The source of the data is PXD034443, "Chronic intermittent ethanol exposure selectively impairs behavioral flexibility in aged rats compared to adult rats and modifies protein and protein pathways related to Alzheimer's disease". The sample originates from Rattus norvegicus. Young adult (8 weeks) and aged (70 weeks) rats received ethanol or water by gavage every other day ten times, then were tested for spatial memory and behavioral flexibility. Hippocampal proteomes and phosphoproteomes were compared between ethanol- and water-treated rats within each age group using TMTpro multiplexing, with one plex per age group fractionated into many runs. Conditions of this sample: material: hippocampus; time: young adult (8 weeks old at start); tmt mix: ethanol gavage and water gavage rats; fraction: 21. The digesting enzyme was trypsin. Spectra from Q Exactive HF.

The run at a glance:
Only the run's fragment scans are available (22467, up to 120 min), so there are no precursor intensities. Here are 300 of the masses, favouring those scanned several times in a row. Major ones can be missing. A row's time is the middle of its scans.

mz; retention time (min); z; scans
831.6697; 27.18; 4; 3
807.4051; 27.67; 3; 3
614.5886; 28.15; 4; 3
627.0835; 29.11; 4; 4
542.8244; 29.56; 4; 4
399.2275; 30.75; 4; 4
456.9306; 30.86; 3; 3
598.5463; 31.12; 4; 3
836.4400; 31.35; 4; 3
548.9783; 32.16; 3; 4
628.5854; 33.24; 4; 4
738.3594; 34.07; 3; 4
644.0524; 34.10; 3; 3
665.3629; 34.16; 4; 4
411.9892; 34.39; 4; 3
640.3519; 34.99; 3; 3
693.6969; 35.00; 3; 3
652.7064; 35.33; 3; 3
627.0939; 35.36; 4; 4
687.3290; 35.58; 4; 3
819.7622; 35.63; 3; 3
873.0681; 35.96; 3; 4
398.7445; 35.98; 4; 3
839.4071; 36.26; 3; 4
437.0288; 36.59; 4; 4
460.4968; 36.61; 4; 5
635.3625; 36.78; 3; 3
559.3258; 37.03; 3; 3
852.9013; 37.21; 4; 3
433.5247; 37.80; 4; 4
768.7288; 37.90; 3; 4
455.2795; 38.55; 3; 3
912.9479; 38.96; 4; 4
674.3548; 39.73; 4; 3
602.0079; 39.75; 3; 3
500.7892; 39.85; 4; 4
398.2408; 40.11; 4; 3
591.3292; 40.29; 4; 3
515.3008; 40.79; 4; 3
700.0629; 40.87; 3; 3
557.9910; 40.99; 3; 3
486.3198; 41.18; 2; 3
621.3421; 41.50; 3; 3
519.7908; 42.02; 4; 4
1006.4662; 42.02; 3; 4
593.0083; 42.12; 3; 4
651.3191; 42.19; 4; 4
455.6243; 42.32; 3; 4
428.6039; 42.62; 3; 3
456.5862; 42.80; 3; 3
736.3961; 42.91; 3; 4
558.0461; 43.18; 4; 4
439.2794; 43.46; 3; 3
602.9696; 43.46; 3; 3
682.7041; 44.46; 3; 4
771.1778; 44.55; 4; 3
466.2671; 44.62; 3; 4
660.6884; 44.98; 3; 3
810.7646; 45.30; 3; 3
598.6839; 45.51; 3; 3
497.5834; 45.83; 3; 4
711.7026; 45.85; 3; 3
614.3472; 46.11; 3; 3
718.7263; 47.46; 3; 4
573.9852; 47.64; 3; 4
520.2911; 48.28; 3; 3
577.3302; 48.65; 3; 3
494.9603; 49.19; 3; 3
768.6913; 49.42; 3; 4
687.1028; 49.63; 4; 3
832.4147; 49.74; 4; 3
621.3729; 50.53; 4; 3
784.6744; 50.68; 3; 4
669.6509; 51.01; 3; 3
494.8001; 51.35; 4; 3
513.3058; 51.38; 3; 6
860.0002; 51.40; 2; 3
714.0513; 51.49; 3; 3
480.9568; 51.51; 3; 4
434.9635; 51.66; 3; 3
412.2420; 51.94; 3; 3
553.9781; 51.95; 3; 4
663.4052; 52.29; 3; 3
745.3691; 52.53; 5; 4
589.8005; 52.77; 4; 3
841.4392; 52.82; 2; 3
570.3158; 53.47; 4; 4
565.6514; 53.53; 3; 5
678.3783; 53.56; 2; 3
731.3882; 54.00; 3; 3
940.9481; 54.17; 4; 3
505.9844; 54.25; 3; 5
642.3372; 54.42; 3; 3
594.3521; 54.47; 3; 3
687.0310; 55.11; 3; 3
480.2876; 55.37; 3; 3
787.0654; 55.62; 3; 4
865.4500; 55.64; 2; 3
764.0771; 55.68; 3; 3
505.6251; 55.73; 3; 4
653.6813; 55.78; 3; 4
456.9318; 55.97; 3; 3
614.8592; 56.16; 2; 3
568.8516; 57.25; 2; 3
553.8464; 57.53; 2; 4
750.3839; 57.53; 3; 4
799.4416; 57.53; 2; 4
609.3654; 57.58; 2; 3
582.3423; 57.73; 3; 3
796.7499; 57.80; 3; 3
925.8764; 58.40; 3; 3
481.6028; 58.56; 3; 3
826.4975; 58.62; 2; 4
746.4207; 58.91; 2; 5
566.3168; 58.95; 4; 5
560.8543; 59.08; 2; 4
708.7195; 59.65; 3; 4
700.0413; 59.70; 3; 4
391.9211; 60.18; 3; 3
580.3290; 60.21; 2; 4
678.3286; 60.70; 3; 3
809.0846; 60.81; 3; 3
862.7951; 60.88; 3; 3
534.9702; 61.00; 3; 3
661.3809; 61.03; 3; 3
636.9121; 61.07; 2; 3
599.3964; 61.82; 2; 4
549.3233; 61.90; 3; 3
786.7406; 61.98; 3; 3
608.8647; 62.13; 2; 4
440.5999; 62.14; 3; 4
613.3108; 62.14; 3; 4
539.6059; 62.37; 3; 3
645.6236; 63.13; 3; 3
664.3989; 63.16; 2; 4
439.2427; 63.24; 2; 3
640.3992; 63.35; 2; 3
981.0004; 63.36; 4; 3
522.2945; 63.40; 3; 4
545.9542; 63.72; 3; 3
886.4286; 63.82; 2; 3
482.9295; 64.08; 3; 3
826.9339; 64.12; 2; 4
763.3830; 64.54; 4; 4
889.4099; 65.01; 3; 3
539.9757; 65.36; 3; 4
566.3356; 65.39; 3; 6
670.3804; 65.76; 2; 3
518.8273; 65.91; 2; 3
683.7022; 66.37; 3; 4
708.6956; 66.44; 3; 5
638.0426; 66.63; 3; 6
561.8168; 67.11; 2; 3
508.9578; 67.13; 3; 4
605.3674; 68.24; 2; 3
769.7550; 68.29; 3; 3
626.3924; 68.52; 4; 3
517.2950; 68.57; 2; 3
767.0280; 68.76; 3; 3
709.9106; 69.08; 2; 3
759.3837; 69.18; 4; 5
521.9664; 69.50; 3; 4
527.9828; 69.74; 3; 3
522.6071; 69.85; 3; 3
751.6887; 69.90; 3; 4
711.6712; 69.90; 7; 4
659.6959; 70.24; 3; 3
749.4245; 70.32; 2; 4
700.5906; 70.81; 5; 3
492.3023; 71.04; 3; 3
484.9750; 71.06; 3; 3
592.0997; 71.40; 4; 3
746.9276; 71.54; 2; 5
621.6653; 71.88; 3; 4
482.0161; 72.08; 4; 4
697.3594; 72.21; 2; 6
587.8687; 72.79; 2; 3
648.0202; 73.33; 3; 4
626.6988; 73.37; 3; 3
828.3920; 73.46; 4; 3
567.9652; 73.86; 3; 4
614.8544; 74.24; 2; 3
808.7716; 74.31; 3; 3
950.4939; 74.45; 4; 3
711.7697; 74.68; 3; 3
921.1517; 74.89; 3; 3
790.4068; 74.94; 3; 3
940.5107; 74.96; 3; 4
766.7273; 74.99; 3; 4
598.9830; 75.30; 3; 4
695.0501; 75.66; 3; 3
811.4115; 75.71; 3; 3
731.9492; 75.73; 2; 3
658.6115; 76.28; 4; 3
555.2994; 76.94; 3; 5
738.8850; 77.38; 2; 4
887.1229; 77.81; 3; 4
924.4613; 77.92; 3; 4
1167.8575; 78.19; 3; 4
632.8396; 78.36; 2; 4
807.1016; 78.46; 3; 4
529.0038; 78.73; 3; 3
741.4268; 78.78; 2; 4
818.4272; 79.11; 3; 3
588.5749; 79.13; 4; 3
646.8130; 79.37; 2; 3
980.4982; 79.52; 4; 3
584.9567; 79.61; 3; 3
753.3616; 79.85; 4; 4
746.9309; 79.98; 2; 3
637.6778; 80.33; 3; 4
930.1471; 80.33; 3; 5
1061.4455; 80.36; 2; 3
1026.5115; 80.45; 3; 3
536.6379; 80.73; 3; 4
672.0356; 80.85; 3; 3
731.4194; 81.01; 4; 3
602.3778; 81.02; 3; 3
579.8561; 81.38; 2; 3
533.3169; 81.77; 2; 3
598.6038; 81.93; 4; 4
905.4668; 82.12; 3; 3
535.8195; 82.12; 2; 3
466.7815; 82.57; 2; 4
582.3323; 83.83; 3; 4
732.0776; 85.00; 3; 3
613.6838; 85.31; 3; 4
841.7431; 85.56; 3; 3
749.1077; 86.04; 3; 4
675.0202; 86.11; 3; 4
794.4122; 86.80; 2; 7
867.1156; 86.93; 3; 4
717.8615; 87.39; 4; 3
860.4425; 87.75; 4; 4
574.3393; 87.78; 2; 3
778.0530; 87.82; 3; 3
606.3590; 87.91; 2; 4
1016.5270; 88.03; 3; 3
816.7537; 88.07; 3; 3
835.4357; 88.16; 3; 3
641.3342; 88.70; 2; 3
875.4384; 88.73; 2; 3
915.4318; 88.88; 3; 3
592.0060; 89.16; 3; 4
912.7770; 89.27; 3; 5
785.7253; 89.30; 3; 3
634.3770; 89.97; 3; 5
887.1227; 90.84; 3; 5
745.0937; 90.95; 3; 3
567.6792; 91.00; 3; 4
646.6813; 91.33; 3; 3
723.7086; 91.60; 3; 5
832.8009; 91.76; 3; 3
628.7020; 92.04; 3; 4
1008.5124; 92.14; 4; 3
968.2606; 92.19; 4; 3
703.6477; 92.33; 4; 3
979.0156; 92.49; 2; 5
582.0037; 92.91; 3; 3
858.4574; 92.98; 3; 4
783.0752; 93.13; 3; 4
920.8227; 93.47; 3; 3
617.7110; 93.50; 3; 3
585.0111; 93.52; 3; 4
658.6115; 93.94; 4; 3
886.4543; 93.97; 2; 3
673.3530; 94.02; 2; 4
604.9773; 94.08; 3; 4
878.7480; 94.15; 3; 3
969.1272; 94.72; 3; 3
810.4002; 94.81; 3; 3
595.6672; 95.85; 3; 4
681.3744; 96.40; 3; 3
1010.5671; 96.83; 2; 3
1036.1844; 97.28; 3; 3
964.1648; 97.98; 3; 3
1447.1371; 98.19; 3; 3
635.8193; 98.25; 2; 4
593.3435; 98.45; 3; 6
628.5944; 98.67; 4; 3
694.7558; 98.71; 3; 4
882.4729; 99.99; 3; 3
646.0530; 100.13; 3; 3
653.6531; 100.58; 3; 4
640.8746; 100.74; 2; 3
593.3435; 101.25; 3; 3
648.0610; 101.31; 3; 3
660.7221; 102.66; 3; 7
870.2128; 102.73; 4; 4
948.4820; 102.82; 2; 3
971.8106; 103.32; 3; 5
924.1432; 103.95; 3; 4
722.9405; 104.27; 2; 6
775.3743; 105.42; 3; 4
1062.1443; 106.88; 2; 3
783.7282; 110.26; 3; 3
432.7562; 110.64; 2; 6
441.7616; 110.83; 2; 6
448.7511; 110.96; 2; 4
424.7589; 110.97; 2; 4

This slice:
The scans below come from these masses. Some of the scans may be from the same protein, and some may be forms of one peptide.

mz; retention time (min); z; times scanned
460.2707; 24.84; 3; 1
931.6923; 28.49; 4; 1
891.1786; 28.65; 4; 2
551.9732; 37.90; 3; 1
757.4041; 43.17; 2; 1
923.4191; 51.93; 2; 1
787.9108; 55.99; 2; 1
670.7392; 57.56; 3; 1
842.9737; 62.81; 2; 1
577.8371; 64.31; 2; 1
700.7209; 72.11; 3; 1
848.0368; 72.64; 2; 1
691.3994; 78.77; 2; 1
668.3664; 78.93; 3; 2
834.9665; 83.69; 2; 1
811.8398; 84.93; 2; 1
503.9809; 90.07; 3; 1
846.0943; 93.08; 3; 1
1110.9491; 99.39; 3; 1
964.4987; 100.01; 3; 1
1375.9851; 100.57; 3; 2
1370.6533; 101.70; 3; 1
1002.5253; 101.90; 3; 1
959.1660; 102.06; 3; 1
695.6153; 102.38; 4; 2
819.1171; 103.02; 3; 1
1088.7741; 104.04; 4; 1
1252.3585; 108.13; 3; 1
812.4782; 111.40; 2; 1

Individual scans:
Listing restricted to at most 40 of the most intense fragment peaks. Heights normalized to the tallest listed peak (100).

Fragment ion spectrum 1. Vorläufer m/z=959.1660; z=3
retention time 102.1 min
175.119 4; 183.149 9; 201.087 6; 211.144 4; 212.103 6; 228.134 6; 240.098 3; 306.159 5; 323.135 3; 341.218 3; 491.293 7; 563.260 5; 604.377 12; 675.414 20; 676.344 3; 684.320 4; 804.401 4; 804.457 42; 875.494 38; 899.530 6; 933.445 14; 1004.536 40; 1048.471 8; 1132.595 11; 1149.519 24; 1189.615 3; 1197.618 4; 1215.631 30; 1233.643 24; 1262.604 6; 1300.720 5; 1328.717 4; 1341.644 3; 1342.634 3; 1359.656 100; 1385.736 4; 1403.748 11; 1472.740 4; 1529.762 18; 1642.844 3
What each peak is:
| m/z | ion |
|---|---|
| 175.119 | y_1 +R |
| 306.159 | y_2 +M |
| 563.260 | y_4 +QE |
| 676.344 | y_5 +I |
| 804.401 | y_6 +Q |
| 933.445 | y_7 +E |
| 1048.471 | y_8 +D |
| 1149.519 | y_9 +T |
| 1262.604 | y_10 +I |
| 1359.656 | y_11 +P |
| 1472.740 | y_12 +L |
| 1529.762 | y_13 +G |
| 1642.844 | y_14 +L |
| 491.293 | b_1 +[+304.2071]-W |
| 604.377 | b_2 +L |
| 675.414 | b_3 +A |
| 804.457 | b_4 +E |
| 875.494 | b_5 +A |
| 1004.536 | b_6 +E |
| 1132.595 | b_7 +Q |
| 1233.643 | b_8 +T |
| 1403.748 | b_10 +LG |
| 1341.644 | y_11-H2O |
| 1342.634 | y_11-NH3 |
| 1215.631 | b_8-H2O |
| 1328.717 | b_9-H2O |
| 1385.736 | b_10-H2O |
| 183.149 | int(LP-CO) |
| 201.087 | int(AE) |
| 211.144 | int(LP) |
| 684.320 | int(PITDEQ) |
Peptide candidates:
  [+304.2071]-WLAEAEQTLGLPITDEQIQEMR (prob. 0.99)
Source protein: Adenylosuccinate lyase (Adsl, A6HSY1)

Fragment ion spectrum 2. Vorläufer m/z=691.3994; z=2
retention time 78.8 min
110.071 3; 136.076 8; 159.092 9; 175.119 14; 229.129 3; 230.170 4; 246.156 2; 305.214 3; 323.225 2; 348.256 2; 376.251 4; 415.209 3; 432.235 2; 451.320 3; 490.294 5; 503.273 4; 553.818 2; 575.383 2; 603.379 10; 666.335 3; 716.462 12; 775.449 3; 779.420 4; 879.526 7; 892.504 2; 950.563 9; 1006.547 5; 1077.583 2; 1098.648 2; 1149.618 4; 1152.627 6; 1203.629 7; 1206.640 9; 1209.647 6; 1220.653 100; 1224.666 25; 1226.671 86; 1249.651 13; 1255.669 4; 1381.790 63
What each peak is:
| m/z | ion |
|---|---|
| 175.119 | y_1 +R |
| 246.156 | y_2 +A |
| 432.235 | y_3 +W |
| 503.273 | y_4 +A |
| 666.335 | y_5 +Y |
| 779.420 | y_6 +L |
| 892.504 | y_7 +I |
| 1006.547 | y_8 +N |
| 376.251 | b_1 +[+304.2071]-A |
| 490.294 | b_2 +N |
| 603.379 | b_3 +I |
| 716.462 | b_4 +L |
| 879.526 | b_5 +Y |
| 950.563 | b_6 +A |
| 229.129 | y_2-NH3 |
| 415.209 | y_3-NH3 |
| 348.256 | a_1 |
| 575.383 | a_3 |
| 1381.790 | precursor |
| 136.076 | immonium Y |
| 159.092 | immonium W |
| 305.214 | intact tag |
Peptide candidates:
  [+304.2071]-ANILYAWAR (prob. 0.99)
Source protein: Peptidylglycine alpha-amidating monooxygenase (Pam, P14925)

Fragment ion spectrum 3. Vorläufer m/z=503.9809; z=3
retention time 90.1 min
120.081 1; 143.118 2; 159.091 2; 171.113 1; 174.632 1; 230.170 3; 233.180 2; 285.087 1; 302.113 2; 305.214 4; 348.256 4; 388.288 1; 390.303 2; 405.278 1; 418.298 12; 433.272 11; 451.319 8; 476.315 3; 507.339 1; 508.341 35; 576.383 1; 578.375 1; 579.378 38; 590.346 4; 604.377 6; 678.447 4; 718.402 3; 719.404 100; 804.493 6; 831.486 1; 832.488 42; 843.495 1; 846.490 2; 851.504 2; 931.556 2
What each peak is:
| m/z | ion |
|---|---|
| 451.319 | y_1 +K[+304.2071] |
| 508.341 | y_2 +G |
| 579.378 | y_3 +A |
| 678.447 | y_4 +V |
| 418.298 | b_1 +[+304.2071]-L |
| 604.377 | b_2 +W |
| 719.404 | b_3 +D |
| 832.488 | b_4 +L |
| 931.556 | b_5 +V |
| 390.303 | a_1 |
| 576.383 | a_2 |
| 804.493 | a_4 |
| 143.118 | int(VA-CO) |
| 171.113 | int(VA) |
| 302.113 | int(WD) |
| 159.091 | immonium W |
| 305.214 | intact tag |
Peptide candidates:
  [+304.2071]-LWDLVAGK[+304.2071] (prob. 0.99)
Source protein: Pleiotropic regulator 1 (Plrg1, Q9WUC8)

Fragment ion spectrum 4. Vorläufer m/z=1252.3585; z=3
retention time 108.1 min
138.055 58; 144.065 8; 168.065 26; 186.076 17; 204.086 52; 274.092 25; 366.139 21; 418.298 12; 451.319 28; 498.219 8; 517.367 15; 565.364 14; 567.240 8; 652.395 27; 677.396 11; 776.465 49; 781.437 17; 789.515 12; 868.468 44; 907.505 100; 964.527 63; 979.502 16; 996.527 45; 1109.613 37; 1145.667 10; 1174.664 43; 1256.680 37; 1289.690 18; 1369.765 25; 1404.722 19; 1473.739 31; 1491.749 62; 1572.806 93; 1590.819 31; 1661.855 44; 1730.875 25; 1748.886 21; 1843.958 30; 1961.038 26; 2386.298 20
What each peak is:
| m/z | ion |
|---|---|
| 451.319 | y_1 +K[+304.2071] |
| 565.364 | y_2 +N |
| 652.395 | y_3 +S |
| 781.437 | y_4 +E |
| 868.468 | y_5 +S |
| 996.527 | y_6 +Q |
| 1109.613 | y_7 +L |
| 1256.680 | y_8 +F |
| 1369.765 | y_9 +L |
| 418.298 | b_1 +[+304.2071]-I |
| 517.367 | b_2 +V |
| 677.396 | b_3 +C[+57.0215] |
| 776.465 | b_4 +V |
| 907.505 | b_5 +M |
| 964.527 | b_6 +G |
| 1174.664 | b_8 +PI |
| 1289.690 | b_9 +D |
| 1404.722 | b_10 +D |
| 1491.749 | b_11 +S |
| 1590.819 | b_12 +V |
| 1661.855 | b_13 +A |
| 1748.886 | b_14 +S |
| 1961.038 | b_16 +LV |
| 2386.298 | b_20 |
| 979.502 | y_6-NH3 |
| 1473.739 | b_11-H2O |
| 1572.806 | b_12-H2O |
| 1730.875 | b_14-H2O |
| 1843.958 | b_15-H2O |
Peptide candidates:
  [+304.2071]-IVC[+57.0215]VMGPIDDSVASLVIAQLLFLQSESNK[+304.2071] (prob. 0.99)
Source protein: ATP-dependent Clp protease proteolytic subunit (Clpp, A6KQT9)

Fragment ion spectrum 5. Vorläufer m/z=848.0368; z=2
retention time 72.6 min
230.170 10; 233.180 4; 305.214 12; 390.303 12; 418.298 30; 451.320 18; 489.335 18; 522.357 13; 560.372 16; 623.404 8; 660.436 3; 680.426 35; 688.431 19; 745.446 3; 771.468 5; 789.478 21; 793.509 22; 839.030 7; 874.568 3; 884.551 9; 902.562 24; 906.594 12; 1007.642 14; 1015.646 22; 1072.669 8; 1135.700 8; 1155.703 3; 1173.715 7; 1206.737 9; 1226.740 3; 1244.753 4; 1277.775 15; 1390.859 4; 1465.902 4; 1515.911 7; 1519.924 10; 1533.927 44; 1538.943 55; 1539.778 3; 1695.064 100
What each peak is:
| m/z | ion |
|---|---|
| 451.320 | y_1 +K[+304.2071] |
| 522.357 | y_2 +A |
| 623.404 | y_3 +T |
| 680.426 | y_4 +G |
| 793.509 | y_5 +L |
| 906.594 | y_6 +L |
| 1007.642 | y_7 +T |
| 1135.700 | y_8 +Q |
| 1206.737 | y_9 +A |
| 1277.775 | y_10 +A |
| 418.298 | b_1 +[+304.2071]-I |
| 489.335 | b_2 +A |
| 560.372 | b_3 +A |
| 688.431 | b_4 +Q |
| 789.478 | b_5 +T |
| 902.562 | b_6 +L |
| 1015.646 | b_7 +L |
| 1072.669 | b_8 +G |
| 1173.715 | b_9 +T |
| 1244.753 | b_10 +A |
| 771.468 | b_5-H2O |
| 884.551 | b_6-H2O |
| 1155.703 | b_9-H2O |
| 1226.740 | b_10-H2O |
| 390.303 | a_1 |
| 660.436 | a_4 |
| 874.568 | a_6 |
| 839.030 | precursor-H2O^2+ |
| 1695.064 | precursor |
| 305.214 | intact tag |
Peptide candidates:
  [+304.2071]-IAAQTLLGTAK[+304.2071] (prob. 0.99)
Source protein: Pyrroline-5-carboxylate reductase 3 (Pycr3, A0A8I5Y6S6)

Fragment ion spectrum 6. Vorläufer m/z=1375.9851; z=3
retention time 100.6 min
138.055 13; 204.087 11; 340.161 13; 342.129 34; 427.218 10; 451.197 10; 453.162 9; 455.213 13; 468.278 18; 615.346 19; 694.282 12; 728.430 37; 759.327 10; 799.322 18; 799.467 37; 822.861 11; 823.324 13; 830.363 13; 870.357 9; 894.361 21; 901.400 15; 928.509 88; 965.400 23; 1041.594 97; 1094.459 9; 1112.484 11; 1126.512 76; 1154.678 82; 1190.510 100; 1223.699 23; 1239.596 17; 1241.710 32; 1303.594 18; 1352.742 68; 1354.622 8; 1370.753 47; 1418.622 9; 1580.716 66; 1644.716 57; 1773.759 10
What each peak is:
| m/z | ion |
|---|---|
| 451.197 | y_3 +EM[+15.9949]R |
| 694.282 | y_5 +QD |
| 823.324 | y_6 +E |
| 894.361 | y_7 +A |
| 965.400 | y_8 +A |
| 1190.510 | y_10 +PQ |
| 1303.594 | y_11 +L |
| 1418.622 | y_12 +D |
| 1644.716 | y_14 +PE |
| 822.861 | y_14^2+ |
| 1773.759 | y_15 +E |
| 468.278 | b_1 +[+304.2071]-Y |
| 615.346 | b_2 +F |
| 728.430 | b_3 +L |
| 799.467 | b_4 +A |
| 928.509 | b_5 +E |
| 1041.594 | b_6 +L |
| 1154.678 | b_7 +L |
| 1241.710 | b_8 +S |
| 1370.753 | b_9 +E |
| 759.327 | y_6-CH4SO |
| 830.363 | y_7-CH4SO |
| 901.400 | y_8-CH4SO |
| 1126.512 | y_10-CH4SO |
| 1239.596 | y_11-CH4SO |
| 1354.622 | y_12-CH4SO |
| 1580.716 | y_14-CH4SO |
| 1223.699 | b_8-H2O |
| 1352.742 | b_9-H2O |
| 340.161 | int(PNQ) |
| 342.129 | int(PED) |
| 427.218 | int(LSEP) |
| 455.213 | int(PEDL) |
Peptide candidates:
  [+304.2071]-YFLAELLSEPNQTENDALEPEDLPQAAEQDEM[+15.9949]R (prob. 0.99)
Source protein: Somatostatin (Sst, P60042)

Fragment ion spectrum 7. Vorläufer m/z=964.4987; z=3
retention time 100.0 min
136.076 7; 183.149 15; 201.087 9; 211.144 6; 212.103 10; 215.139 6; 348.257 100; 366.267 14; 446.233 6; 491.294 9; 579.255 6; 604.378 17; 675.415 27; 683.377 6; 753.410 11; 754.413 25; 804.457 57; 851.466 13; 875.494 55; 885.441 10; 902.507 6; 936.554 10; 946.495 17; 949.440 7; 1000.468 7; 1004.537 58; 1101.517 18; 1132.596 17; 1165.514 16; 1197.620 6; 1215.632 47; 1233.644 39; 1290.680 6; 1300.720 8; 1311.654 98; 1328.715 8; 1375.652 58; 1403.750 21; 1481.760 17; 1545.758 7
Against scan 1, this peptide measures about 16.00 Da heavier. Recurring here: that scan's b_2, b_3, b_4, b_5, b_6, b_7, b_8 and b_10. Shifted by that mass: scan 1's y_4 to 579.255, y_7 to 949.440, y_9 to 1165.514, y_11 to 1375.652, y_13 to 1545.758.
What each peak is:
| m/z | ion |
|---|---|
| 579.255 | y_4 |
| 949.440 | y_7 +EQI |
| 1165.514 | y_9 +TD |
| 1375.652 | y_11 +PI |
| 1545.758 | y_13 +GL |
| 491.294 | b_1 +[+304.2071]-W |
| 604.378 | b_2 +L |
| 675.415 | b_3 +A |
| 804.457 | b_4 +E |
| 875.494 | b_5 +A |
| 1004.537 | b_6 +E |
| 1132.596 | b_7 +Q |
| 1233.644 | b_8 +T |
| 1403.750 | b_10 +LG |
| 885.441 | y_7-CH4SO |
| 1000.468 | y_8-CH4SO |
| 1101.517 | y_9-CH4SO |
| 1311.654 | y_11-CH4SO |
| 1481.760 | y_13-CH4SO |
| 1215.632 | b_8-H2O |
| 1328.715 | b_9-H2O |
| 183.149 | int(LP-CO) |
| 201.087 | int(AE) |
| 211.144 | int(LP) |
| 215.139 | int(TL) |
Peptide candidates:
  [+304.2071]-WLAEAEQTLGLPITDEQIQEM[+15.9949]R (prob. 0.99)
Source protein: Adenylosuccinate lyase (Adsl, A6HSY1)

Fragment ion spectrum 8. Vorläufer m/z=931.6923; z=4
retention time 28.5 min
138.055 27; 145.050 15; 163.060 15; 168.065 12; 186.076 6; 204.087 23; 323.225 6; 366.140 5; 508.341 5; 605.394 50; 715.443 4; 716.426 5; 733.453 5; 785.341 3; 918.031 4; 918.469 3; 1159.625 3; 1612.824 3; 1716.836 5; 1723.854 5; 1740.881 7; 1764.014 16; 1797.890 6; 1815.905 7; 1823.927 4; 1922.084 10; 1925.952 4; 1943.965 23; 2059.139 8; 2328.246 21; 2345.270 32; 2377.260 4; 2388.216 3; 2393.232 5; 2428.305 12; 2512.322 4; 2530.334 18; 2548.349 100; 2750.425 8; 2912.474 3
What each peak is: no ion series assigned
Peptide candidates: none found

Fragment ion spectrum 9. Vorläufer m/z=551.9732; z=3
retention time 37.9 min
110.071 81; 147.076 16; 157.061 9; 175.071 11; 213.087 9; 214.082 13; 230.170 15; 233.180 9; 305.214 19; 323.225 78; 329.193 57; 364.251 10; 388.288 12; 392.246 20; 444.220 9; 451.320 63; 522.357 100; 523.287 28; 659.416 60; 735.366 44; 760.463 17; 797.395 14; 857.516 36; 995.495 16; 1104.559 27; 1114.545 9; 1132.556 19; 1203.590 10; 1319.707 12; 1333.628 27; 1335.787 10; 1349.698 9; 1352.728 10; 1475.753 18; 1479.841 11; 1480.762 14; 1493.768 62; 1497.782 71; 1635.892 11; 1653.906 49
What each peak is:
| m/z | ion |
|---|---|
| 451.320 | y_1 +K[+304.2071] |
| 522.357 | y_2 +A |
| 659.416 | y_3 +H |
| 760.463 | y_4 +T |
| 857.516 | y_5 +P |
| 392.246 | b_1 +[+304.2071]-S |
| 797.395 | b_6 |
| 995.495 | b_8 +PT |
| 1132.556 | b_9 +H |
| 1203.590 | b_10 +A |
| 1114.545 | b_9-H2O |
| 364.251 | a_1 |
| 1104.559 | a_9 |
| 1653.906 | precursor |
| 147.076 | int(SS-CO) |
| 157.061 | int(SS-H2O) |
| 175.071 | int(SS) |
| 110.071 | immonium H |
| 305.214 | intact tag |
Peptide candidates:
  [+304.2071]-SSGSSSPTHAK[+304.2071] (prob. 0.99)
Source protein: Claudin-11 (Cldn11, Q99P82)

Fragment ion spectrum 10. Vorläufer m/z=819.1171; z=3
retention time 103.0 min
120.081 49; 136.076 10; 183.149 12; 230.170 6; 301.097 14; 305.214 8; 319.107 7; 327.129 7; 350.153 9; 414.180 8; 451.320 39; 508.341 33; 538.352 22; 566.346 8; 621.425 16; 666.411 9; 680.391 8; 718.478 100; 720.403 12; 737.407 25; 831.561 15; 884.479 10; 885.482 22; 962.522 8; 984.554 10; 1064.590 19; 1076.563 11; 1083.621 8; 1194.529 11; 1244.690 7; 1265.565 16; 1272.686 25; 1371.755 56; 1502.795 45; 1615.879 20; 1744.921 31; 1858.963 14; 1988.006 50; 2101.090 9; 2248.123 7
What each peak is:
| m/z | ion |
|---|---|
| 451.320 | y_1 +K[+304.2071] |
| 508.341 | y_2 +G |
| 621.425 | y_3 +L |
| 718.478 | y_4 +P |
| 831.561 | y_5 +L |
| 350.153 | b_3 +FMA |
| 1194.529 | b_12 |
| 1265.565 | b_13 +A |
| 120.081 | immonium F |
| 305.214 | intact tag |
Peptide candidates:
  FMALIC[+57.0215]EASGGGAFLVLPLGK[+304.2071] (prob. 0.90)
Source protein: Coronin-1A (Coro1a, Q91ZN1)

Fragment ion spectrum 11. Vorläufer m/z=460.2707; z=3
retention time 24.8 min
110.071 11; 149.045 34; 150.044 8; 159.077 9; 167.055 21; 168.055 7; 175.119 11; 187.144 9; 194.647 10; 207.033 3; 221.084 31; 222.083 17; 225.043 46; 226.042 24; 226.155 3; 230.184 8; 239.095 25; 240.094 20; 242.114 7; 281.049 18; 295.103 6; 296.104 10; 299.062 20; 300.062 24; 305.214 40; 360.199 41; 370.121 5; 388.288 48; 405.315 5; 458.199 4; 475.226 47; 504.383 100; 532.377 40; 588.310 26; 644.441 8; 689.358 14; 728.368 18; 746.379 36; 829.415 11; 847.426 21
What each peak is:
| m/z | ion |
|---|---|
| 175.119 | y_1 +R |
| 360.199 | y_3 +AN |
| 475.226 | y_4 +D |
| 588.310 | y_5 +L |
| 689.358 | y_6 +T |
| 746.379 | y_7 +G |
| 847.426 | y_8 +T |
| 532.377 | b_2 +K[+304.2071]V |
| 458.199 | y_4-NH3 |
| 728.368 | y_7-H2O |
| 829.415 | y_8-H2O |
| 405.315 | a_1 |
| 504.383 | a_2 |
| 159.077 | int(TG) |
| 305.214 | intact tag |
Peptide candidates:
  K[+304.2071]VTGTLDANR (prob. 0.98)
Source protein: Fascin (Fscn1, P85845)

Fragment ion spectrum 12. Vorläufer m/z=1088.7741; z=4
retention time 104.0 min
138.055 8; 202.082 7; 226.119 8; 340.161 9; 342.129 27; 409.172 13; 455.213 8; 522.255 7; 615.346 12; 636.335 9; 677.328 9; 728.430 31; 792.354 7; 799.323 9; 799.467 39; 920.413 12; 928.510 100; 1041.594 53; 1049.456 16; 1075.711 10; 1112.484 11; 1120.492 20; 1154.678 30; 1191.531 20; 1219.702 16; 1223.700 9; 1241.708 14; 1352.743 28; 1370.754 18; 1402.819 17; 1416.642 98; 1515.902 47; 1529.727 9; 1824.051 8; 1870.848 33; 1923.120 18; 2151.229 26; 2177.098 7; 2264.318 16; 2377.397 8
Against scan 6, this peptide measures about 226.13 Da heavier. Recurring here: that scan's b_2, b_3, b_4, b_5, b_6, b_7, b_8 and b_9. Moved by the same mass: that scan's y_3 to 677.328 (y_5 here), y_5 to 920.413 (y_7 here), y_6 to 1049.456 (y_8 here), y_7 to 1120.492 (y_9 here), y_8 to 1191.531 (y_10 here).
What each peak is:
| m/z | ion |
|---|---|
| 677.328 | y_5 |
| 792.354 | y_6 +D |
| 920.413 | y_7 +Q |
| 1049.456 | y_8 +E |
| 1120.492 | y_9 +A |
| 1191.531 | y_10 +A |
| 1416.642 | y_12 +PQ |
| 1529.727 | y_13 +L |
| 1870.848 | y_16 +PED |
| 615.346 | b_2 +[+304.2071]-YF |
| 728.430 | b_3 +L |
| 799.467 | b_4 +A |
| 928.510 | b_5 +E |
| 1041.594 | b_6 +L |
| 1154.678 | b_7 +L |
| 1241.708 | b_8 +S |
| 1370.754 | b_9 +E |
| 1223.700 | b_8-H2O |
| 1352.743 | b_9-H2O |
| 226.119 | int(PQ) |
| 340.161 | int(PNQ) |
| 342.129 | int(PED) |
| 455.213 | int(PEDL) |
Peptide candidates:
  [+304.2071]-YFLAELLSEPNQTENDALEPEDLPQAAEQDEMRLE (prob. 0.99)
Source protein: Somatostatin (Sst, P60042)

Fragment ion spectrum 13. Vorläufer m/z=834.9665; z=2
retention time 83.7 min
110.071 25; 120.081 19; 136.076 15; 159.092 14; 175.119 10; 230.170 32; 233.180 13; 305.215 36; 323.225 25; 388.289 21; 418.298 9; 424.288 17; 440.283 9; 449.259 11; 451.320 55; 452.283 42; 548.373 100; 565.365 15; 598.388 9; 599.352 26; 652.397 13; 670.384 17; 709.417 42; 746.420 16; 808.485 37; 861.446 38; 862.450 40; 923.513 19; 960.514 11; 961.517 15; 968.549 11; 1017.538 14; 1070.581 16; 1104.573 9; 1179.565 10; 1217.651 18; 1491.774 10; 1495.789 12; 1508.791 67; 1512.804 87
What each peak is:
| m/z | ion |
|---|---|
| 451.320 | y_1 +K[+304.2071] |
| 565.365 | y_2 +N |
| 652.397 | y_3 +S |
| 709.417 | y_4 +G |
| 808.485 | y_5 +V |
| 923.513 | y_6 +D |
| 1070.581 | y_7 +F |
| 1217.651 | y_8 +F |
| 452.283 | b_1 +[+304.2071]-F |
| 599.352 | b_2 +F |
| 746.420 | b_3 +F |
| 861.446 | b_4 +D |
| 960.514 | b_5 +V |
| 1017.538 | b_6 +G |
| 1104.573 | b_7 +S |
| 424.288 | a_1 |
| 120.081 | immonium F |
| 305.215 | intact tag |
| 862.450 | b_4 isotope |
Peptide candidates:
  [+304.2071]-FFFDVGSNK[+304.2071] (prob. 0.99)
Source protein: Transcriptional activator protein Pur-alpha (Fragments) (Pura, P86252)

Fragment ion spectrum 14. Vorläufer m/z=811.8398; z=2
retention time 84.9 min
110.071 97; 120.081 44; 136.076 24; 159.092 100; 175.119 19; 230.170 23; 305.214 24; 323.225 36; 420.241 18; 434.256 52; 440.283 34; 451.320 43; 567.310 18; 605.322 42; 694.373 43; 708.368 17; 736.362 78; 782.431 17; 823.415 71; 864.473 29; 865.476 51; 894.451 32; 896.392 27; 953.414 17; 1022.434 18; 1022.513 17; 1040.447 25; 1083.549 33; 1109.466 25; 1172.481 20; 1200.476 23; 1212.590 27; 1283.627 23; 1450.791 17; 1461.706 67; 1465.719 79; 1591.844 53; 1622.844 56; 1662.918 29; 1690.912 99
What each peak is:
| m/z | ion |
|---|---|
| 420.241 | b_1 +[+304.2071]-D |
| 605.322 | b_3 +QG |
| 736.362 | b_4 +M |
| 896.392 | b_5 +C[+57.0215] |
| 953.414 | b_6 +G |
| 1040.447 | b_7 +S |
| 1200.476 | b_8 +C[+57.0215] |
| 1022.434 | b_7-H2O |
| 708.368 | a_4 |
| 1172.481 | a_8 |
| 120.081 | immonium F |
| 159.092 | immonium W |
| 305.214 | intact tag |
Peptide candidates:
  [+304.2071]-DQGMC[+57.0215]GSC[+57.0215]WAF (prob. 0.99)
Source protein: Cathepsin F (Ctsf, Q499S6)

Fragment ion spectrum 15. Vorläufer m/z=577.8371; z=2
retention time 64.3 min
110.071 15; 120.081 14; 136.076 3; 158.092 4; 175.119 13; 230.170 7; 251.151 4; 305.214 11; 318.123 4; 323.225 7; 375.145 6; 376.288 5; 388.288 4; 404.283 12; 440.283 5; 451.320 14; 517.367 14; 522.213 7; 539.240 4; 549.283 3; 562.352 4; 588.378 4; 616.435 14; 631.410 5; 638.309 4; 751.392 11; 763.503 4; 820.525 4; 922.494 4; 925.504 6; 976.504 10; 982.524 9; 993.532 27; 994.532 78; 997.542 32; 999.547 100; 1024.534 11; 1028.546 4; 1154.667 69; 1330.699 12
What each peak is:
| m/z | ion |
|---|---|
| 175.119 | y_1 +R |
| 539.240 | y_4 +FGC[+57.0215] |
| 638.309 | y_5 +V |
| 751.392 | y_6 +L |
| 404.283 | b_1 +[+304.2071]-V |
| 517.367 | b_2 +L |
| 616.435 | b_3 +V |
| 763.503 | b_4 +F |
| 820.525 | b_5 +G |
| 158.092 | y_1-NH3 |
| 318.123 | y_2-NH3 |
| 375.145 | y_3-NH3 |
| 522.213 | y_4-NH3 |
| 376.288 | a_1 |
| 1154.667 | precursor |
| 120.081 | immonium F |
| 305.214 | intact tag |
Peptide candidates:
  [+304.2071]-VLVFGC[+57.0215]R (prob. 0.99)
Source protein: Nitric oxide synthase 1 (Nos1, P29476)

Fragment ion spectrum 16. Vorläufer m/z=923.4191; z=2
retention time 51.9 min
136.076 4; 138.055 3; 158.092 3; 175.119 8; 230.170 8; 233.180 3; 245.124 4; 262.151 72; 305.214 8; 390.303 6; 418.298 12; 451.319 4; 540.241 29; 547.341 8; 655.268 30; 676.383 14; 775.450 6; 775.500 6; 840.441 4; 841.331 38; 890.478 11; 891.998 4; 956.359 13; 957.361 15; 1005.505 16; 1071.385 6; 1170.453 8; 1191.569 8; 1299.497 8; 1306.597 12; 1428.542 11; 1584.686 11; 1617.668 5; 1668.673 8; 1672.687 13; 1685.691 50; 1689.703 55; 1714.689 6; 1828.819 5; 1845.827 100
What each peak is:
| m/z | ion |
|---|---|
| 175.119 | y_1 +R |
| 262.151 | y_2 +S |
| 540.241 | y_4 +YD |
| 655.268 | y_5 +D |
| 841.331 | y_7 +AD |
| 956.359 | y_8 +D |
| 1071.385 | y_9 +D |
| 1170.453 | y_10 +V |
| 1299.497 | y_11 +E |
| 1428.542 | y_12 +E |
| 418.298 | b_1 +[+304.2071]-L |
| 547.341 | b_2 +E |
| 676.383 | b_3 +E |
| 775.450 | b_4 +V |
| 890.478 | b_5 +D |
| 1005.505 | b_6 +D |
| 1191.569 | b_8 +AD |
| 1306.597 | b_9 +D |
| 1584.686 | b_11 +YD |
| 158.092 | y_1-NH3 |
| 245.124 | y_2-NH3 |
| 390.303 | a_1 |
| 1845.827 | precursor |
| 136.076 | immonium Y |
| 305.214 | intact tag |
| 957.361 | y_8 isotope |
Peptide candidates:
  [+304.2071]-LEEVDDADDYDSR (prob. 0.99)
Source protein: Calpain-1 catalytic subunit (Capn1, P97571)

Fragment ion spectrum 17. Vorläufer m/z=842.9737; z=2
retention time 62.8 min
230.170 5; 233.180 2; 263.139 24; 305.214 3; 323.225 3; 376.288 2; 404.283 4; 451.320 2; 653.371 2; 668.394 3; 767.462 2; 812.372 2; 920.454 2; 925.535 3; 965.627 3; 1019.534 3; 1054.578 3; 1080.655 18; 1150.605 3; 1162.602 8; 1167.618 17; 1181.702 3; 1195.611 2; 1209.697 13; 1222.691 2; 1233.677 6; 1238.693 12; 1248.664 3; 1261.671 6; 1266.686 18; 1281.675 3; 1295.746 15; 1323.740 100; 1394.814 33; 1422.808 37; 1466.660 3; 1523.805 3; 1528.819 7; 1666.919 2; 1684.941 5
What each peak is:
| m/z | ion |
|---|---|
| 263.139 | y_2 +PF |
| 1281.675 | y_8 |
| 404.283 | b_1 +[+304.2071]-V |
| 965.627 | b_3 +K[+304.2071]E |
| 1080.655 | b_4 +D |
| 1209.697 | b_5 +E |
| 1323.740 | b_6 +N |
| 1422.808 | b_7 +V |
| 653.371 | b_6-H2O^2+ |
| 376.288 | a_1 |
| 1181.702 | a_5 |
| 1295.746 | a_6 |
| 1394.814 | a_7 |
| 1684.941 | precursor |
| 305.214 | intact tag |
Peptide candidates:
  [+304.2071]-VK[+304.2071]EDENVPF (prob. 0.99)
Source protein: Ras-related protein Ral-A (Rala, P63322)

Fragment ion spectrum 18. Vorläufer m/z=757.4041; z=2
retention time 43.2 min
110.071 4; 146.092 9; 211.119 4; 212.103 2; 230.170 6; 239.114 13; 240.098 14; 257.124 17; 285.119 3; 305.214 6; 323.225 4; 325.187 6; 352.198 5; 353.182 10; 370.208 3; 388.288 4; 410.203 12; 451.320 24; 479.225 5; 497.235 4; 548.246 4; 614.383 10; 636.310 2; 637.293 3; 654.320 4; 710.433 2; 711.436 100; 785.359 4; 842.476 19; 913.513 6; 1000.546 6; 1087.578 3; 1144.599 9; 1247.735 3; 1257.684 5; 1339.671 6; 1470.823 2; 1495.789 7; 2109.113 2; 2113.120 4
What each peak is:
| m/z | ion |
|---|---|
| 451.320 | y_1 +K[+304.2071] |
| 614.383 | y_2 +Y |
| 711.436 | y_3 +P |
| 842.476 | y_4 +M |
| 913.513 | y_5 +A |
| 1000.546 | y_6 +S |
| 1087.578 | y_7 +S |
| 1144.599 | y_8 +G |
| 1257.684 | y_9 +I |
| 257.124 | b_2 +QQ |
| 370.208 | b_3 +I |
| 239.114 | b_2-H2O |
| 240.098 | b_2-NH3 |
| 352.198 | b_3-H2O |
| 353.182 | b_3-NH3 |
| 410.203 | b_4-NH3 |
| 497.235 | b_5-NH3 |
| 654.320 | b_7-H2O |
| 785.359 | b_8-H2O |
| 305.214 | intact tag |
Peptide candidates:
  QQIGSSAMPYK[+304.2071] (prob. 0.99)
Source protein: Adenylosuccinate lyase (Adsl, A6HSY1)

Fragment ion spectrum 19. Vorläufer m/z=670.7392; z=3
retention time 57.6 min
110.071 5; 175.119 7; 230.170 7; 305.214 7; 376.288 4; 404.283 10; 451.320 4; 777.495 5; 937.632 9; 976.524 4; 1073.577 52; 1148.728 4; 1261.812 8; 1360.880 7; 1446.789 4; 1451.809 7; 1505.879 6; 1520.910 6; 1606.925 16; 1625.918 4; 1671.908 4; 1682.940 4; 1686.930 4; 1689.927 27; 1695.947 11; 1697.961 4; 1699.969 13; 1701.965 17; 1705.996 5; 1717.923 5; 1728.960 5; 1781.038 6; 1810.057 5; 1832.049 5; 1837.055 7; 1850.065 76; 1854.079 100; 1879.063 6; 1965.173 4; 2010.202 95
What each peak is:
| m/z | ion |
|---|---|
| 175.119 | y_1 +R |
| 976.524 | y_9 |
| 1073.577 | y_10 +P |
| 1505.879 | y_11 +K[+304.2071] |
| 1606.925 | y_12 +T |
| 404.283 | b_1 +[+304.2071]-V |
| 937.632 | b_3 +TK[+304.2071] |
| 1148.728 | b_6 +PGG |
| 1261.812 | b_7 +L |
| 1360.880 | b_8 +V |
| 1520.910 | b_9 +C[+57.0215] |
| 376.288 | a_1 |
| 2010.202 | precursor |
| 305.214 | intact tag |
Peptide candidates:
  [+304.2071]-VTK[+304.2071]PGGLVC[+57.0215]LTTR (prob. 0.99)
Source protein: RCG21708, isoform CRA_a (Mettl27, A6J0G7)

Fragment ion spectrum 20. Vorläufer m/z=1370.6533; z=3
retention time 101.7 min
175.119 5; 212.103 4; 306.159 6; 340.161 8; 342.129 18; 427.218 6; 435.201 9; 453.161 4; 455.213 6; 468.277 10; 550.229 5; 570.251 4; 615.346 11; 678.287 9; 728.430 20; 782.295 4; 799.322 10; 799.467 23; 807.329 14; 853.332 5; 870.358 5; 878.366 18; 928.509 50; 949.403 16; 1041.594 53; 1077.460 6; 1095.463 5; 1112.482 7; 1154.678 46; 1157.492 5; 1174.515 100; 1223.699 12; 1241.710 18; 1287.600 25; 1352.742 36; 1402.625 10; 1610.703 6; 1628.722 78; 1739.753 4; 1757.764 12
Compared with scan 6, this peptide measures about 16.00 Da lighter. The peaks in common include scan 6's b_1, b_2, b_3, b_4, b_5, b_6, b_7 and b_8. Moved by the same mass: scan 6's y_3 to 435.201, y_5 to 678.287, y_6 to 807.329, y_7 to 878.366, y_8 to 949.403.
What each peak is:
| m/z | ion |
|---|---|
| 175.119 | y_1 +R |
| 306.159 | y_2 +M |
| 435.201 | y_3 +E |
| 550.229 | y_4 +D |
| 678.287 | y_5 +Q |
| 807.329 | y_6 +E |
| 878.366 | y_7 +A |
| 949.403 | y_8 +A |
| 1077.460 | y_9 +Q |
| 1174.515 | y_10 +P |
| 1287.600 | y_11 +L |
| 1402.625 | y_12 +D |
| 1628.722 | y_14 +PE |
| 1757.764 | y_15 +E |
| 468.277 | b_1 +[+304.2071]-Y |
| 615.346 | b_2 +F |
| 728.430 | b_3 +L |
| 799.467 | b_4 +A |
| 928.509 | b_5 +E |
| 1041.594 | b_6 +L |
| 1154.678 | b_7 +L |
| 1241.710 | b_8 +S |
| 1157.492 | y_10-NH3 |
| 1610.703 | y_14-H2O |
| 1739.753 | y_15-H2O |
| 1223.699 | b_8-H2O |
| 1352.742 | b_9-H2O |
| 212.103 | int(PN) |
| 340.161 | int(PNQ) |
| 342.129 | int(PED) |
| 427.218 | int(LSEP) |
| 455.213 | int(PEDL) |
| 570.251 | int(PNQTE) |
Peptide candidates:
  [+304.2071]-YFLAELLSEPNQTENDALEPEDLPQAAEQDEMR (prob. 0.99)
Source protein: Somatostatin (Sst, P60042)

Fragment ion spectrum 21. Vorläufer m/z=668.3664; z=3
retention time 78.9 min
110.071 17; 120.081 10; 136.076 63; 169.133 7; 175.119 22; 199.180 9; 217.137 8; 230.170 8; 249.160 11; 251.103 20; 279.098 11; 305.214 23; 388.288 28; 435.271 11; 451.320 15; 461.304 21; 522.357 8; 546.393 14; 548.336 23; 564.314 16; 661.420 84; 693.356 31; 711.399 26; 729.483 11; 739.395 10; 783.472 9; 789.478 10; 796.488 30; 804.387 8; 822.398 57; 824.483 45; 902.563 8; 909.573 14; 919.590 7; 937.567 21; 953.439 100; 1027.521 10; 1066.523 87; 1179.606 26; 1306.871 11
What each peak is:
| m/z | ion |
|---|---|
| 175.119 | y_1 +R |
| 435.271 | y_3 +FI |
| 564.314 | y_4 +E |
| 693.356 | y_5 +E |
| 822.398 | y_6 +E |
| 953.439 | y_7 +M |
| 1066.523 | y_8 +L |
| 1179.606 | y_9 +L |
| 546.393 | b_2 +IK[+304.2071] |
| 661.420 | b_3 +D |
| 824.483 | b_4 +Y |
| 937.567 | b_5 +L |
| 804.387 | y_6-H2O |
| 796.488 | a_4 |
| 909.573 | a_5 |
| 251.103 | int(DY-CO) |
| 279.098 | int(DY) |
| 548.336 | int(K[+304.2071]D) |
| 711.399 | int(K[+304.2071]DY) |
| 120.081 | immonium F |
| 136.076 | immonium Y |
| 305.214 | intact tag |
Peptide candidates:
  IK[+304.2071]DYLLMEEEFIR (prob. 0.99)
Source protein: 26S proteasome regulatory subunit 4 (Psmc1, P62193)

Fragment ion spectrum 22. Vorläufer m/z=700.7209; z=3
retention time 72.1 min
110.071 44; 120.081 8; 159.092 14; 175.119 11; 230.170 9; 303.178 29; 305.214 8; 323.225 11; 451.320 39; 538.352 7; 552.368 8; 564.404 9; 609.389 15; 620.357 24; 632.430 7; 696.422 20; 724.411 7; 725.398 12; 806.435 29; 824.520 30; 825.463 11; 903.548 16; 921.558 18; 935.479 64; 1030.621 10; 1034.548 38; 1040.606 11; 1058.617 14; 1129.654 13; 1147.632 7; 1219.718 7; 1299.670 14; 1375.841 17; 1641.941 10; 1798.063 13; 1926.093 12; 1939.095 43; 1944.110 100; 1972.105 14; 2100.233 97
What each peak is:
| m/z | ion |
|---|---|
| 451.320 | y_1 +K[+304.2071] |
| 552.368 | y_2 +T |
| 609.389 | y_3 +G |
| 696.422 | y_4 +S |
| 825.463 | y_5 +E |
| 620.357 | b_3 +[+304.2071]-VSE |
| 806.435 | b_4 +W |
| 935.479 | b_5 +E |
| 1034.548 | b_6 +V |
| 1147.632 | b_7 +I |
| 159.092 | immonium W |
| 305.214 | intact tag |
Peptide candidates:
  [+304.2071]-VSEWEVIQESGTK[+304.2071] (prob. 0.99)
Source protein: Ubiquitin carboxyl-terminal hydrolase (Usp13, A0ABK0M4U5)

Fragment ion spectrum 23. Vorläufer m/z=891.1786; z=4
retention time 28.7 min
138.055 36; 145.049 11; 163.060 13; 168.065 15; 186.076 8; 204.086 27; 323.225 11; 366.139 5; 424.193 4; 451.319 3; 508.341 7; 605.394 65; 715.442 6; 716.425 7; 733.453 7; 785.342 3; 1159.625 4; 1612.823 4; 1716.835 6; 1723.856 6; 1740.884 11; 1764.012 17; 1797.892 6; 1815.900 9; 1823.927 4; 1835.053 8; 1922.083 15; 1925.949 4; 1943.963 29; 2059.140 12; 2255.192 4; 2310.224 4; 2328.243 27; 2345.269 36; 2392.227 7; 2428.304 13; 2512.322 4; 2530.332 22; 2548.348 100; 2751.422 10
What each peak is:
| m/z | ion |
|---|---|
| 451.319 | y_1 +K[+304.2071] |
| 508.341 | y_2 +G |
| 605.394 | y_3 +P |
| 733.453 | y_4 +Q |
| 1612.823 | b_13 |
| 1740.884 | b_14 +Q |
| 715.442 | y_4-H2O |
| 716.425 | y_4-NH3 |
| 1723.856 | b_14-NH3 |
| 138.055 | HexNAc fragment |
| 168.065 | HexNAc-2H2O |
| 186.076 | HexNAc-H2O |
| 204.086 | HexNAc |
| 366.139 | HexHexNAc |
| 2345.269 | Y0 |
| 2548.348 | Y1 |
| 2751.422 | Y2 |
Peptide candidates:
  [+304.2071]-TAN[+1216.4229]HSAPSLENSVQPGK[+304.2071] (prob. 0.90)
Source protein: Glutathione hydrolase 7 (Ggt7, Q99MZ4)

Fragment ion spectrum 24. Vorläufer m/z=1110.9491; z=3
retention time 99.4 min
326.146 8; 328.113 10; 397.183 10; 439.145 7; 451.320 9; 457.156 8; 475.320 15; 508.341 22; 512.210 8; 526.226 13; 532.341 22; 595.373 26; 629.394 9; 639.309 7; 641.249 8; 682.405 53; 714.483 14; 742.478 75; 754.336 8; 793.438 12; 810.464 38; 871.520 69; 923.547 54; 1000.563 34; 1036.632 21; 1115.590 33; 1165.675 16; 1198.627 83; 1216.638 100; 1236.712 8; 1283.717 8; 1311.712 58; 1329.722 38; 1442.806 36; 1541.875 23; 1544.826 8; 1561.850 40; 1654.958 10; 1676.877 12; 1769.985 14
What each peak is:
| m/z | ion |
|---|---|
| 451.320 | y_1 +K[+304.2071] |
| 508.341 | y_2 +G |
| 595.373 | y_3 +S |
| 682.405 | y_4 +S |
| 810.464 | y_5 +Q |
| 923.547 | y_6 +L |
| 1036.632 | y_7 +I |
| 1165.675 | y_8 +E |
| 1236.712 | y_9 +A |
| 1561.850 | y_12 +PNN |
| 1676.877 | y_13 +D |
| 475.320 | b_2 +[+304.2071]-GL |
| 532.341 | b_3 +G |
| 629.394 | b_4 +P |
| 742.478 | b_5 +I |
| 871.520 | b_6 +E |
| 1000.563 | b_7 +E |
| 1115.590 | b_8 +D |
| 1216.638 | b_9 +T |
| 1329.722 | b_10 +I |
| 1442.806 | b_11 +L |
| 1541.875 | b_12 +V |
| 1654.958 | b_13 +I |
| 1769.985 | b_14 +D |
| 793.438 | y_5-NH3 |
| 1544.826 | y_12-NH3 |
| 1198.627 | b_9-H2O |
| 1311.712 | b_10-H2O |
| 714.483 | a_5 |
| 326.146 | int(PNN) |
| 397.183 | int(PNNA) |
| 526.226 | int(PNNAE) |
| 639.309 | int(PNNAEI) |
Peptide candidates:
  [+304.2071]-GLGPIEEDTILVIDPNNAEILQSSGK[+304.2071] (prob. 0.99)
Source protein: Peptidylglycine alpha-amidating monooxygenase (Pam, P14925)

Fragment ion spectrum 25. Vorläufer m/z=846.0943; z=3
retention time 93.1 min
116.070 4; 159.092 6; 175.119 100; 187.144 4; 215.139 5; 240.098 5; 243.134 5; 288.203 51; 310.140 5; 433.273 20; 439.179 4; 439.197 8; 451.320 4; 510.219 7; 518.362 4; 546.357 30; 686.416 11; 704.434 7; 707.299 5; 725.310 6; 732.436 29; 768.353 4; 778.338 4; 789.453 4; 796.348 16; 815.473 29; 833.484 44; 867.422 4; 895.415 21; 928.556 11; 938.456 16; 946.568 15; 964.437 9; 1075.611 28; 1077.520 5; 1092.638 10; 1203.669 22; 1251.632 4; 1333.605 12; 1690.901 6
What each peak is:
| m/z | ion |
|---|---|
| 175.119 | y_1 +R |
| 288.203 | y_2 +L |
| 439.197 | y_3 +C[+47.9847] |
| 1333.605 | y_13 |
| 433.273 | b_1 +[+304.2071]-Q |
| 546.357 | b_2 +I |
| 732.436 | b_3 +W |
| 833.484 | b_4 +T |
| 946.568 | b_5 +L |
| 1075.611 | b_6 +E |
| 1203.669 | b_7 +Q |
| 815.473 | b_4-H2O |
| 928.556 | b_5-H2O |
| 518.362 | a_2 |
| 704.434 | a_3 |
| 187.144 | int(TL-CO) |
| 215.139 | int(TL) |
| 243.134 | int(LE) |
| 310.140 | int(PPD) |
| 439.179 | int(PPDE) |
| 510.219 | int(PPDEA) |
| 159.092 | immonium W |
Peptide candidates:
  [+304.2071]-QIWTLEQPPDEAGSAAVC[+47.9847]LR (prob. 0.90)
Source protein: Fascin (Fscn1, P85845)

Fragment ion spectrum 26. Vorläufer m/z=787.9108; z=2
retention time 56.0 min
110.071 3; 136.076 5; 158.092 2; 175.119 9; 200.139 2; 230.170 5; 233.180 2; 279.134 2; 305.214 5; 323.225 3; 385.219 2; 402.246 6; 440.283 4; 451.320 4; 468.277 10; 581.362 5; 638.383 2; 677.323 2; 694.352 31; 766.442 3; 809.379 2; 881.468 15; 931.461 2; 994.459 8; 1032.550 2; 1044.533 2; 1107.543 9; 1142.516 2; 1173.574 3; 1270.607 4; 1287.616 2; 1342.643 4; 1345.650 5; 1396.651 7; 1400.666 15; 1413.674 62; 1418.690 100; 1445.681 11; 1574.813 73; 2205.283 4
What each peak is:
| m/z | ion |
|---|---|
| 175.119 | y_1 +R |
| 402.246 | y_3 +NL |
| 694.352 | y_5 +YE |
| 809.379 | y_6 +D |
| 994.459 | y_8 +GQ |
| 1107.543 | y_9 +L |
| 468.277 | b_1 +[+304.2071]-Y |
| 581.362 | b_2 +L |
| 638.383 | b_3 +G |
| 766.442 | b_4 +Q |
| 881.468 | b_5 +D |
| 1044.533 | b_6 +Y |
| 1173.574 | b_7 +E |
| 1287.616 | b_8 +N |
| 158.092 | y_1-NH3 |
| 385.219 | y_3-NH3 |
| 677.323 | y_5-NH3 |
| 440.283 | a_1 |
| 1574.813 | precursor |
| 136.076 | immonium Y |
| 305.214 | intact tag |
Peptide candidates:
  [+304.2071]-YLGQDYENLR (prob. 0.99)
Source protein: Calpain-1 catalytic subunit (Capn1, P97571)

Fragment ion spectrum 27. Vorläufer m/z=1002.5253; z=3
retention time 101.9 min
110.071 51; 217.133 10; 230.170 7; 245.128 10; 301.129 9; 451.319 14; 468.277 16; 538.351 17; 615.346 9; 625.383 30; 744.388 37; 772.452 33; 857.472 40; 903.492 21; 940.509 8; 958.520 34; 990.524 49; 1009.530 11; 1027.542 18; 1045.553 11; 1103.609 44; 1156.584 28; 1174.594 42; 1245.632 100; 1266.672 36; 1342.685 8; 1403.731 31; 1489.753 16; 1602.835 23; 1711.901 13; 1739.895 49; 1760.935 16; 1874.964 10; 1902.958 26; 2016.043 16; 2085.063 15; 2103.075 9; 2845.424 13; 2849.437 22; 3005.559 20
What each peak is:
| m/z | ion |
|---|---|
| 451.319 | y_1 +K[+304.2071] |
| 538.351 | y_2 +S |
| 625.383 | y_3 +S |
| 772.452 | y_4 +F |
| 903.492 | y_5 +M |
| 990.524 | y_6 +S |
| 1103.609 | y_7 +L |
| 1266.672 | y_8 +Y |
| 1403.731 | y_9 +H |
| 1760.935 | y_12 +PFL |
| 468.277 | b_1 +[+304.2071]-Y |
| 615.346 | b_2 +F |
| 744.388 | b_3 +E |
| 857.472 | b_4 +I |
| 958.520 | b_5 +T |
| 1045.553 | b_6 +S |
| 1174.594 | b_7 +E |
| 1245.632 | b_8 +A |
| 1342.685 | b_9 +P |
| 1489.753 | b_10 +F |
| 1602.835 | b_11 +L |
| 1739.895 | b_12 +H |
| 1902.958 | b_13 +Y |
| 2016.043 | b_14 +L |
| 2103.075 | b_15 +S |
| 940.509 | b_5-H2O |
| 1027.542 | b_6-H2O |
| 1156.584 | b_7-H2O |
| 2085.063 | b_15-H2O |
| 1711.901 | a_12 |
| 1874.964 | a_13 |
| 3005.559 | precursor |
| 217.133 | int(PF-CO) |
| 245.128 | int(PF) |
| 301.129 | int(HY) |
| 110.071 | immonium H |
Peptide candidates:
  [+304.2071]-YFEITSEAPFLHYLSMFSSK[+304.2071] (prob. 0.99)
Source protein: Coronin-1A (Coro1a, Q91ZN1)

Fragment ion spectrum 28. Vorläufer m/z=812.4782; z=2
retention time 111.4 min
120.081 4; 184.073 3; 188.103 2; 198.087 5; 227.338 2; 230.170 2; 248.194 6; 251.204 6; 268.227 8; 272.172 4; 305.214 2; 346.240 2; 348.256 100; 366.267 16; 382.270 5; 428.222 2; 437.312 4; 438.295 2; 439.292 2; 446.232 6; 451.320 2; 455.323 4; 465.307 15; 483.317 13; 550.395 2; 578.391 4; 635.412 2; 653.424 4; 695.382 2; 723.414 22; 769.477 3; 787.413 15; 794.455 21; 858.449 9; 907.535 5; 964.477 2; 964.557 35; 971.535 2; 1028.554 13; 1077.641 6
What each peak is: no ion series assigned
Peptide candidates: no reliable match

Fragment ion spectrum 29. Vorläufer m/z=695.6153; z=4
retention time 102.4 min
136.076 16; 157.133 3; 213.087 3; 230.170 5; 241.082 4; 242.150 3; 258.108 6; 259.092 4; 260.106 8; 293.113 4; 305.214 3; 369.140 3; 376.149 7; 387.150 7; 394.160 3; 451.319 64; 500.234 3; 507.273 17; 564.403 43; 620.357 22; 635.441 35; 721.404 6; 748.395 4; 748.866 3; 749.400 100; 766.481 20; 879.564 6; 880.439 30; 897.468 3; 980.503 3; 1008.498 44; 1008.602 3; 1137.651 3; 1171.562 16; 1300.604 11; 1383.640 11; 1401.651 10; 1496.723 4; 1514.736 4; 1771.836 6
What each peak is:
| m/z | ion |
|---|---|
| 451.319 | y_1 +K[+304.2071] |
| 564.403 | y_2 +L |
| 635.441 | y_3 +A |
| 766.481 | y_4 +M |
| 879.564 | y_5 +L |
| 1008.602 | y_6 +E |
| 1137.651 | y_7 +E |
| 507.273 | b_2 +[+304.2071]-SD |
| 620.357 | b_3 +L |
| 749.400 | b_4 +E |
| 880.439 | b_5 +M |
| 1008.498 | b_6 +Q |
| 1171.562 | b_7 +Y |
| 1300.604 | b_8 +E |
| 1401.651 | b_9 +T |
| 1514.736 | b_10 +L |
| 1771.836 | b_12 +QE |
| 1383.640 | b_9-H2O |
| 1496.723 | b_10-H2O |
| 721.404 | a_4 |
| 980.503 | a_6 |
| 241.082 | int(EE-H2O) |
| 242.150 | int(LQ) |
| 258.108 | int(QE) |
| 259.092 | int(EE) |
| 260.106 | int(MQ) |
| 293.113 | int(YE) |
| 369.140 | int(QEE-H2O) |
| 376.149 | int(YET-H2O) |
| 387.150 | int(QEE) |
| 394.160 | int(YET) |
| 500.234 | int(LQEE) |
| 136.076 | immonium Y |
| 305.214 | intact tag |
Peptide candidates:
  [+304.2071]-SDLEMQYETLQEELMALK[+304.2071] (prob. 0.99)
Source protein: Keratin, type I cytoskeletal 9 (KRT9, P35527, Homo sapiens) (or a close relative), a common contaminant

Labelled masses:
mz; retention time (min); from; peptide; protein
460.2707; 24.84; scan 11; K[+304.2071]VTGTLDANR; Fscn1
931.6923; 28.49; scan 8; unknown; -
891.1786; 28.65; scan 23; [+304.2071]-TAN[+1216.4229]HSAPSLENSVQPGK[+304.2071]; Ggt7
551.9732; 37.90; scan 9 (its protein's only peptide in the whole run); [+304.2071]-SSGSSSPTHAK[+304.2071]; Cldn11 (rests on one peptide)
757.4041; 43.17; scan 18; QQIGSSAMPYK[+304.2071]; Adsl
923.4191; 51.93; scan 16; [+304.2071]-LEEVDDADDYDSR; Capn1
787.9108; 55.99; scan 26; [+304.2071]-YLGQDYENLR; Capn1
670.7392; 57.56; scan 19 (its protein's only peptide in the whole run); [+304.2071]-VTK[+304.2071]PGGLVC[+57.0215]LTTR; Mettl27 (rests on one peptide)
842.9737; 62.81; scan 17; [+304.2071]-VK[+304.2071]EDENVPF; Rala
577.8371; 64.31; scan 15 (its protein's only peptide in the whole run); [+304.2071]-VLVFGC[+57.0215]R; Nos1 (rests on one peptide)
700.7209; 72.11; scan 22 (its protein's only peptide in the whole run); [+304.2071]-VSEWEVIQESGTK[+304.2071]; Usp13 (rests on one peptide)
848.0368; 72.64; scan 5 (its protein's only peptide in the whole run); [+304.2071]-IAAQTLLGTAK[+304.2071]; Pycr3 (rests on one peptide)
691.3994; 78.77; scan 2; [+304.2071]-ANILYAWAR; Pam
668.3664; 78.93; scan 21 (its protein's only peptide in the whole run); IK[+304.2071]DYLLMEEEFIR; Psmc1 (rests on one peptide)
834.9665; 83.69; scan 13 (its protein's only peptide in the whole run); [+304.2071]-FFFDVGSNK[+304.2071]; Pura (rests on one peptide)
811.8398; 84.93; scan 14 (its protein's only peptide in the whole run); [+304.2071]-DQGMC[+57.0215]GSC[+57.0215]WAF; Ctsf (rests on one peptide)
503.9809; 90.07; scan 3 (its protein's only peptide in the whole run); [+304.2071]-LWDLVAGK[+304.2071]; Plrg1 (rests on one peptide)
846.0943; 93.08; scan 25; [+304.2071]-QIWTLEQPPDEAGSAAVC[+47.9847]LR; Fscn1
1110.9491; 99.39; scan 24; [+304.2071]-GLGPIEEDTILVIDPNNAEILQSSGK[+304.2071]; Pam
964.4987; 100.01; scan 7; [+304.2071]-WLAEAEQTLGLPITDEQIQEM[+15.9949]R; Adsl
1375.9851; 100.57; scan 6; [+304.2071]-YFLAELLSEPNQTENDALEPEDLPQAAEQDEM[+15.9949]R; Sst
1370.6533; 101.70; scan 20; [+304.2071]-YFLAELLSEPNQTENDALEPEDLPQAAEQDEMR; Sst
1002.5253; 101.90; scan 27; [+304.2071]-YFEITSEAPFLHYLSMFSSK[+304.2071]; Coro1a
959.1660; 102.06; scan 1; [+304.2071]-WLAEAEQTLGLPITDEQIQEMR; Adsl
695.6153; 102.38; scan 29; [+304.2071]-SDLEMQYETLQEELMALK[+304.2071]; KRT9 of Homo sapiens (or a close relative), a contaminant
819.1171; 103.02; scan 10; FMALIC[+57.0215]EASGGGAFLVLPLGK[+304.2071]; Coro1a
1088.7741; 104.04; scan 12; [+304.2071]-YFLAELLSEPNQTENDALEPEDLPQAAEQDEMRLE; Sst
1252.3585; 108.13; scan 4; [+304.2071]-IVC[+57.0215]VMGPIDDSVASLVIAQLLFLQSESNK[+304.2071]; Clpp
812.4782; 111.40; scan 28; unknown; -

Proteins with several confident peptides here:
- Scans 1, 7 and 18: 2 peptides of Adenylosuccinate lyase (Adsl, A6HSY1). These scans cover residues 45-66 and 285-295 of its 484 residues.
- Scans 2 and 24: 2 peptides of Peptidylglycine alpha-amidating monooxygenase (Pam, P14925). These scans cover residues 135-143 and 553-578 of its 976 residues.
- Scans 6, 12 and 20: 2 peptides of Somatostatin (Sst, P60042). These scans cover residues 51-85 of its 116 residues.
- Scans 10 and 27: 2 peptides of Coronin-1A (Coro1a, Q91ZN1). These scans cover residues 46-66 and 294-313 of its 461 residues.
- Scans 11 and 25: 2 peptides of Fascin (Fscn1, P85845). These scans cover residues 44-63 and 399-408 of its 493 residues.
- Scans 16 and 26: 2 peptides of Calpain-1 catalytic subunit (Capn1, P97571). These scans cover residues 37-46 and 401-413 of its 713 residues.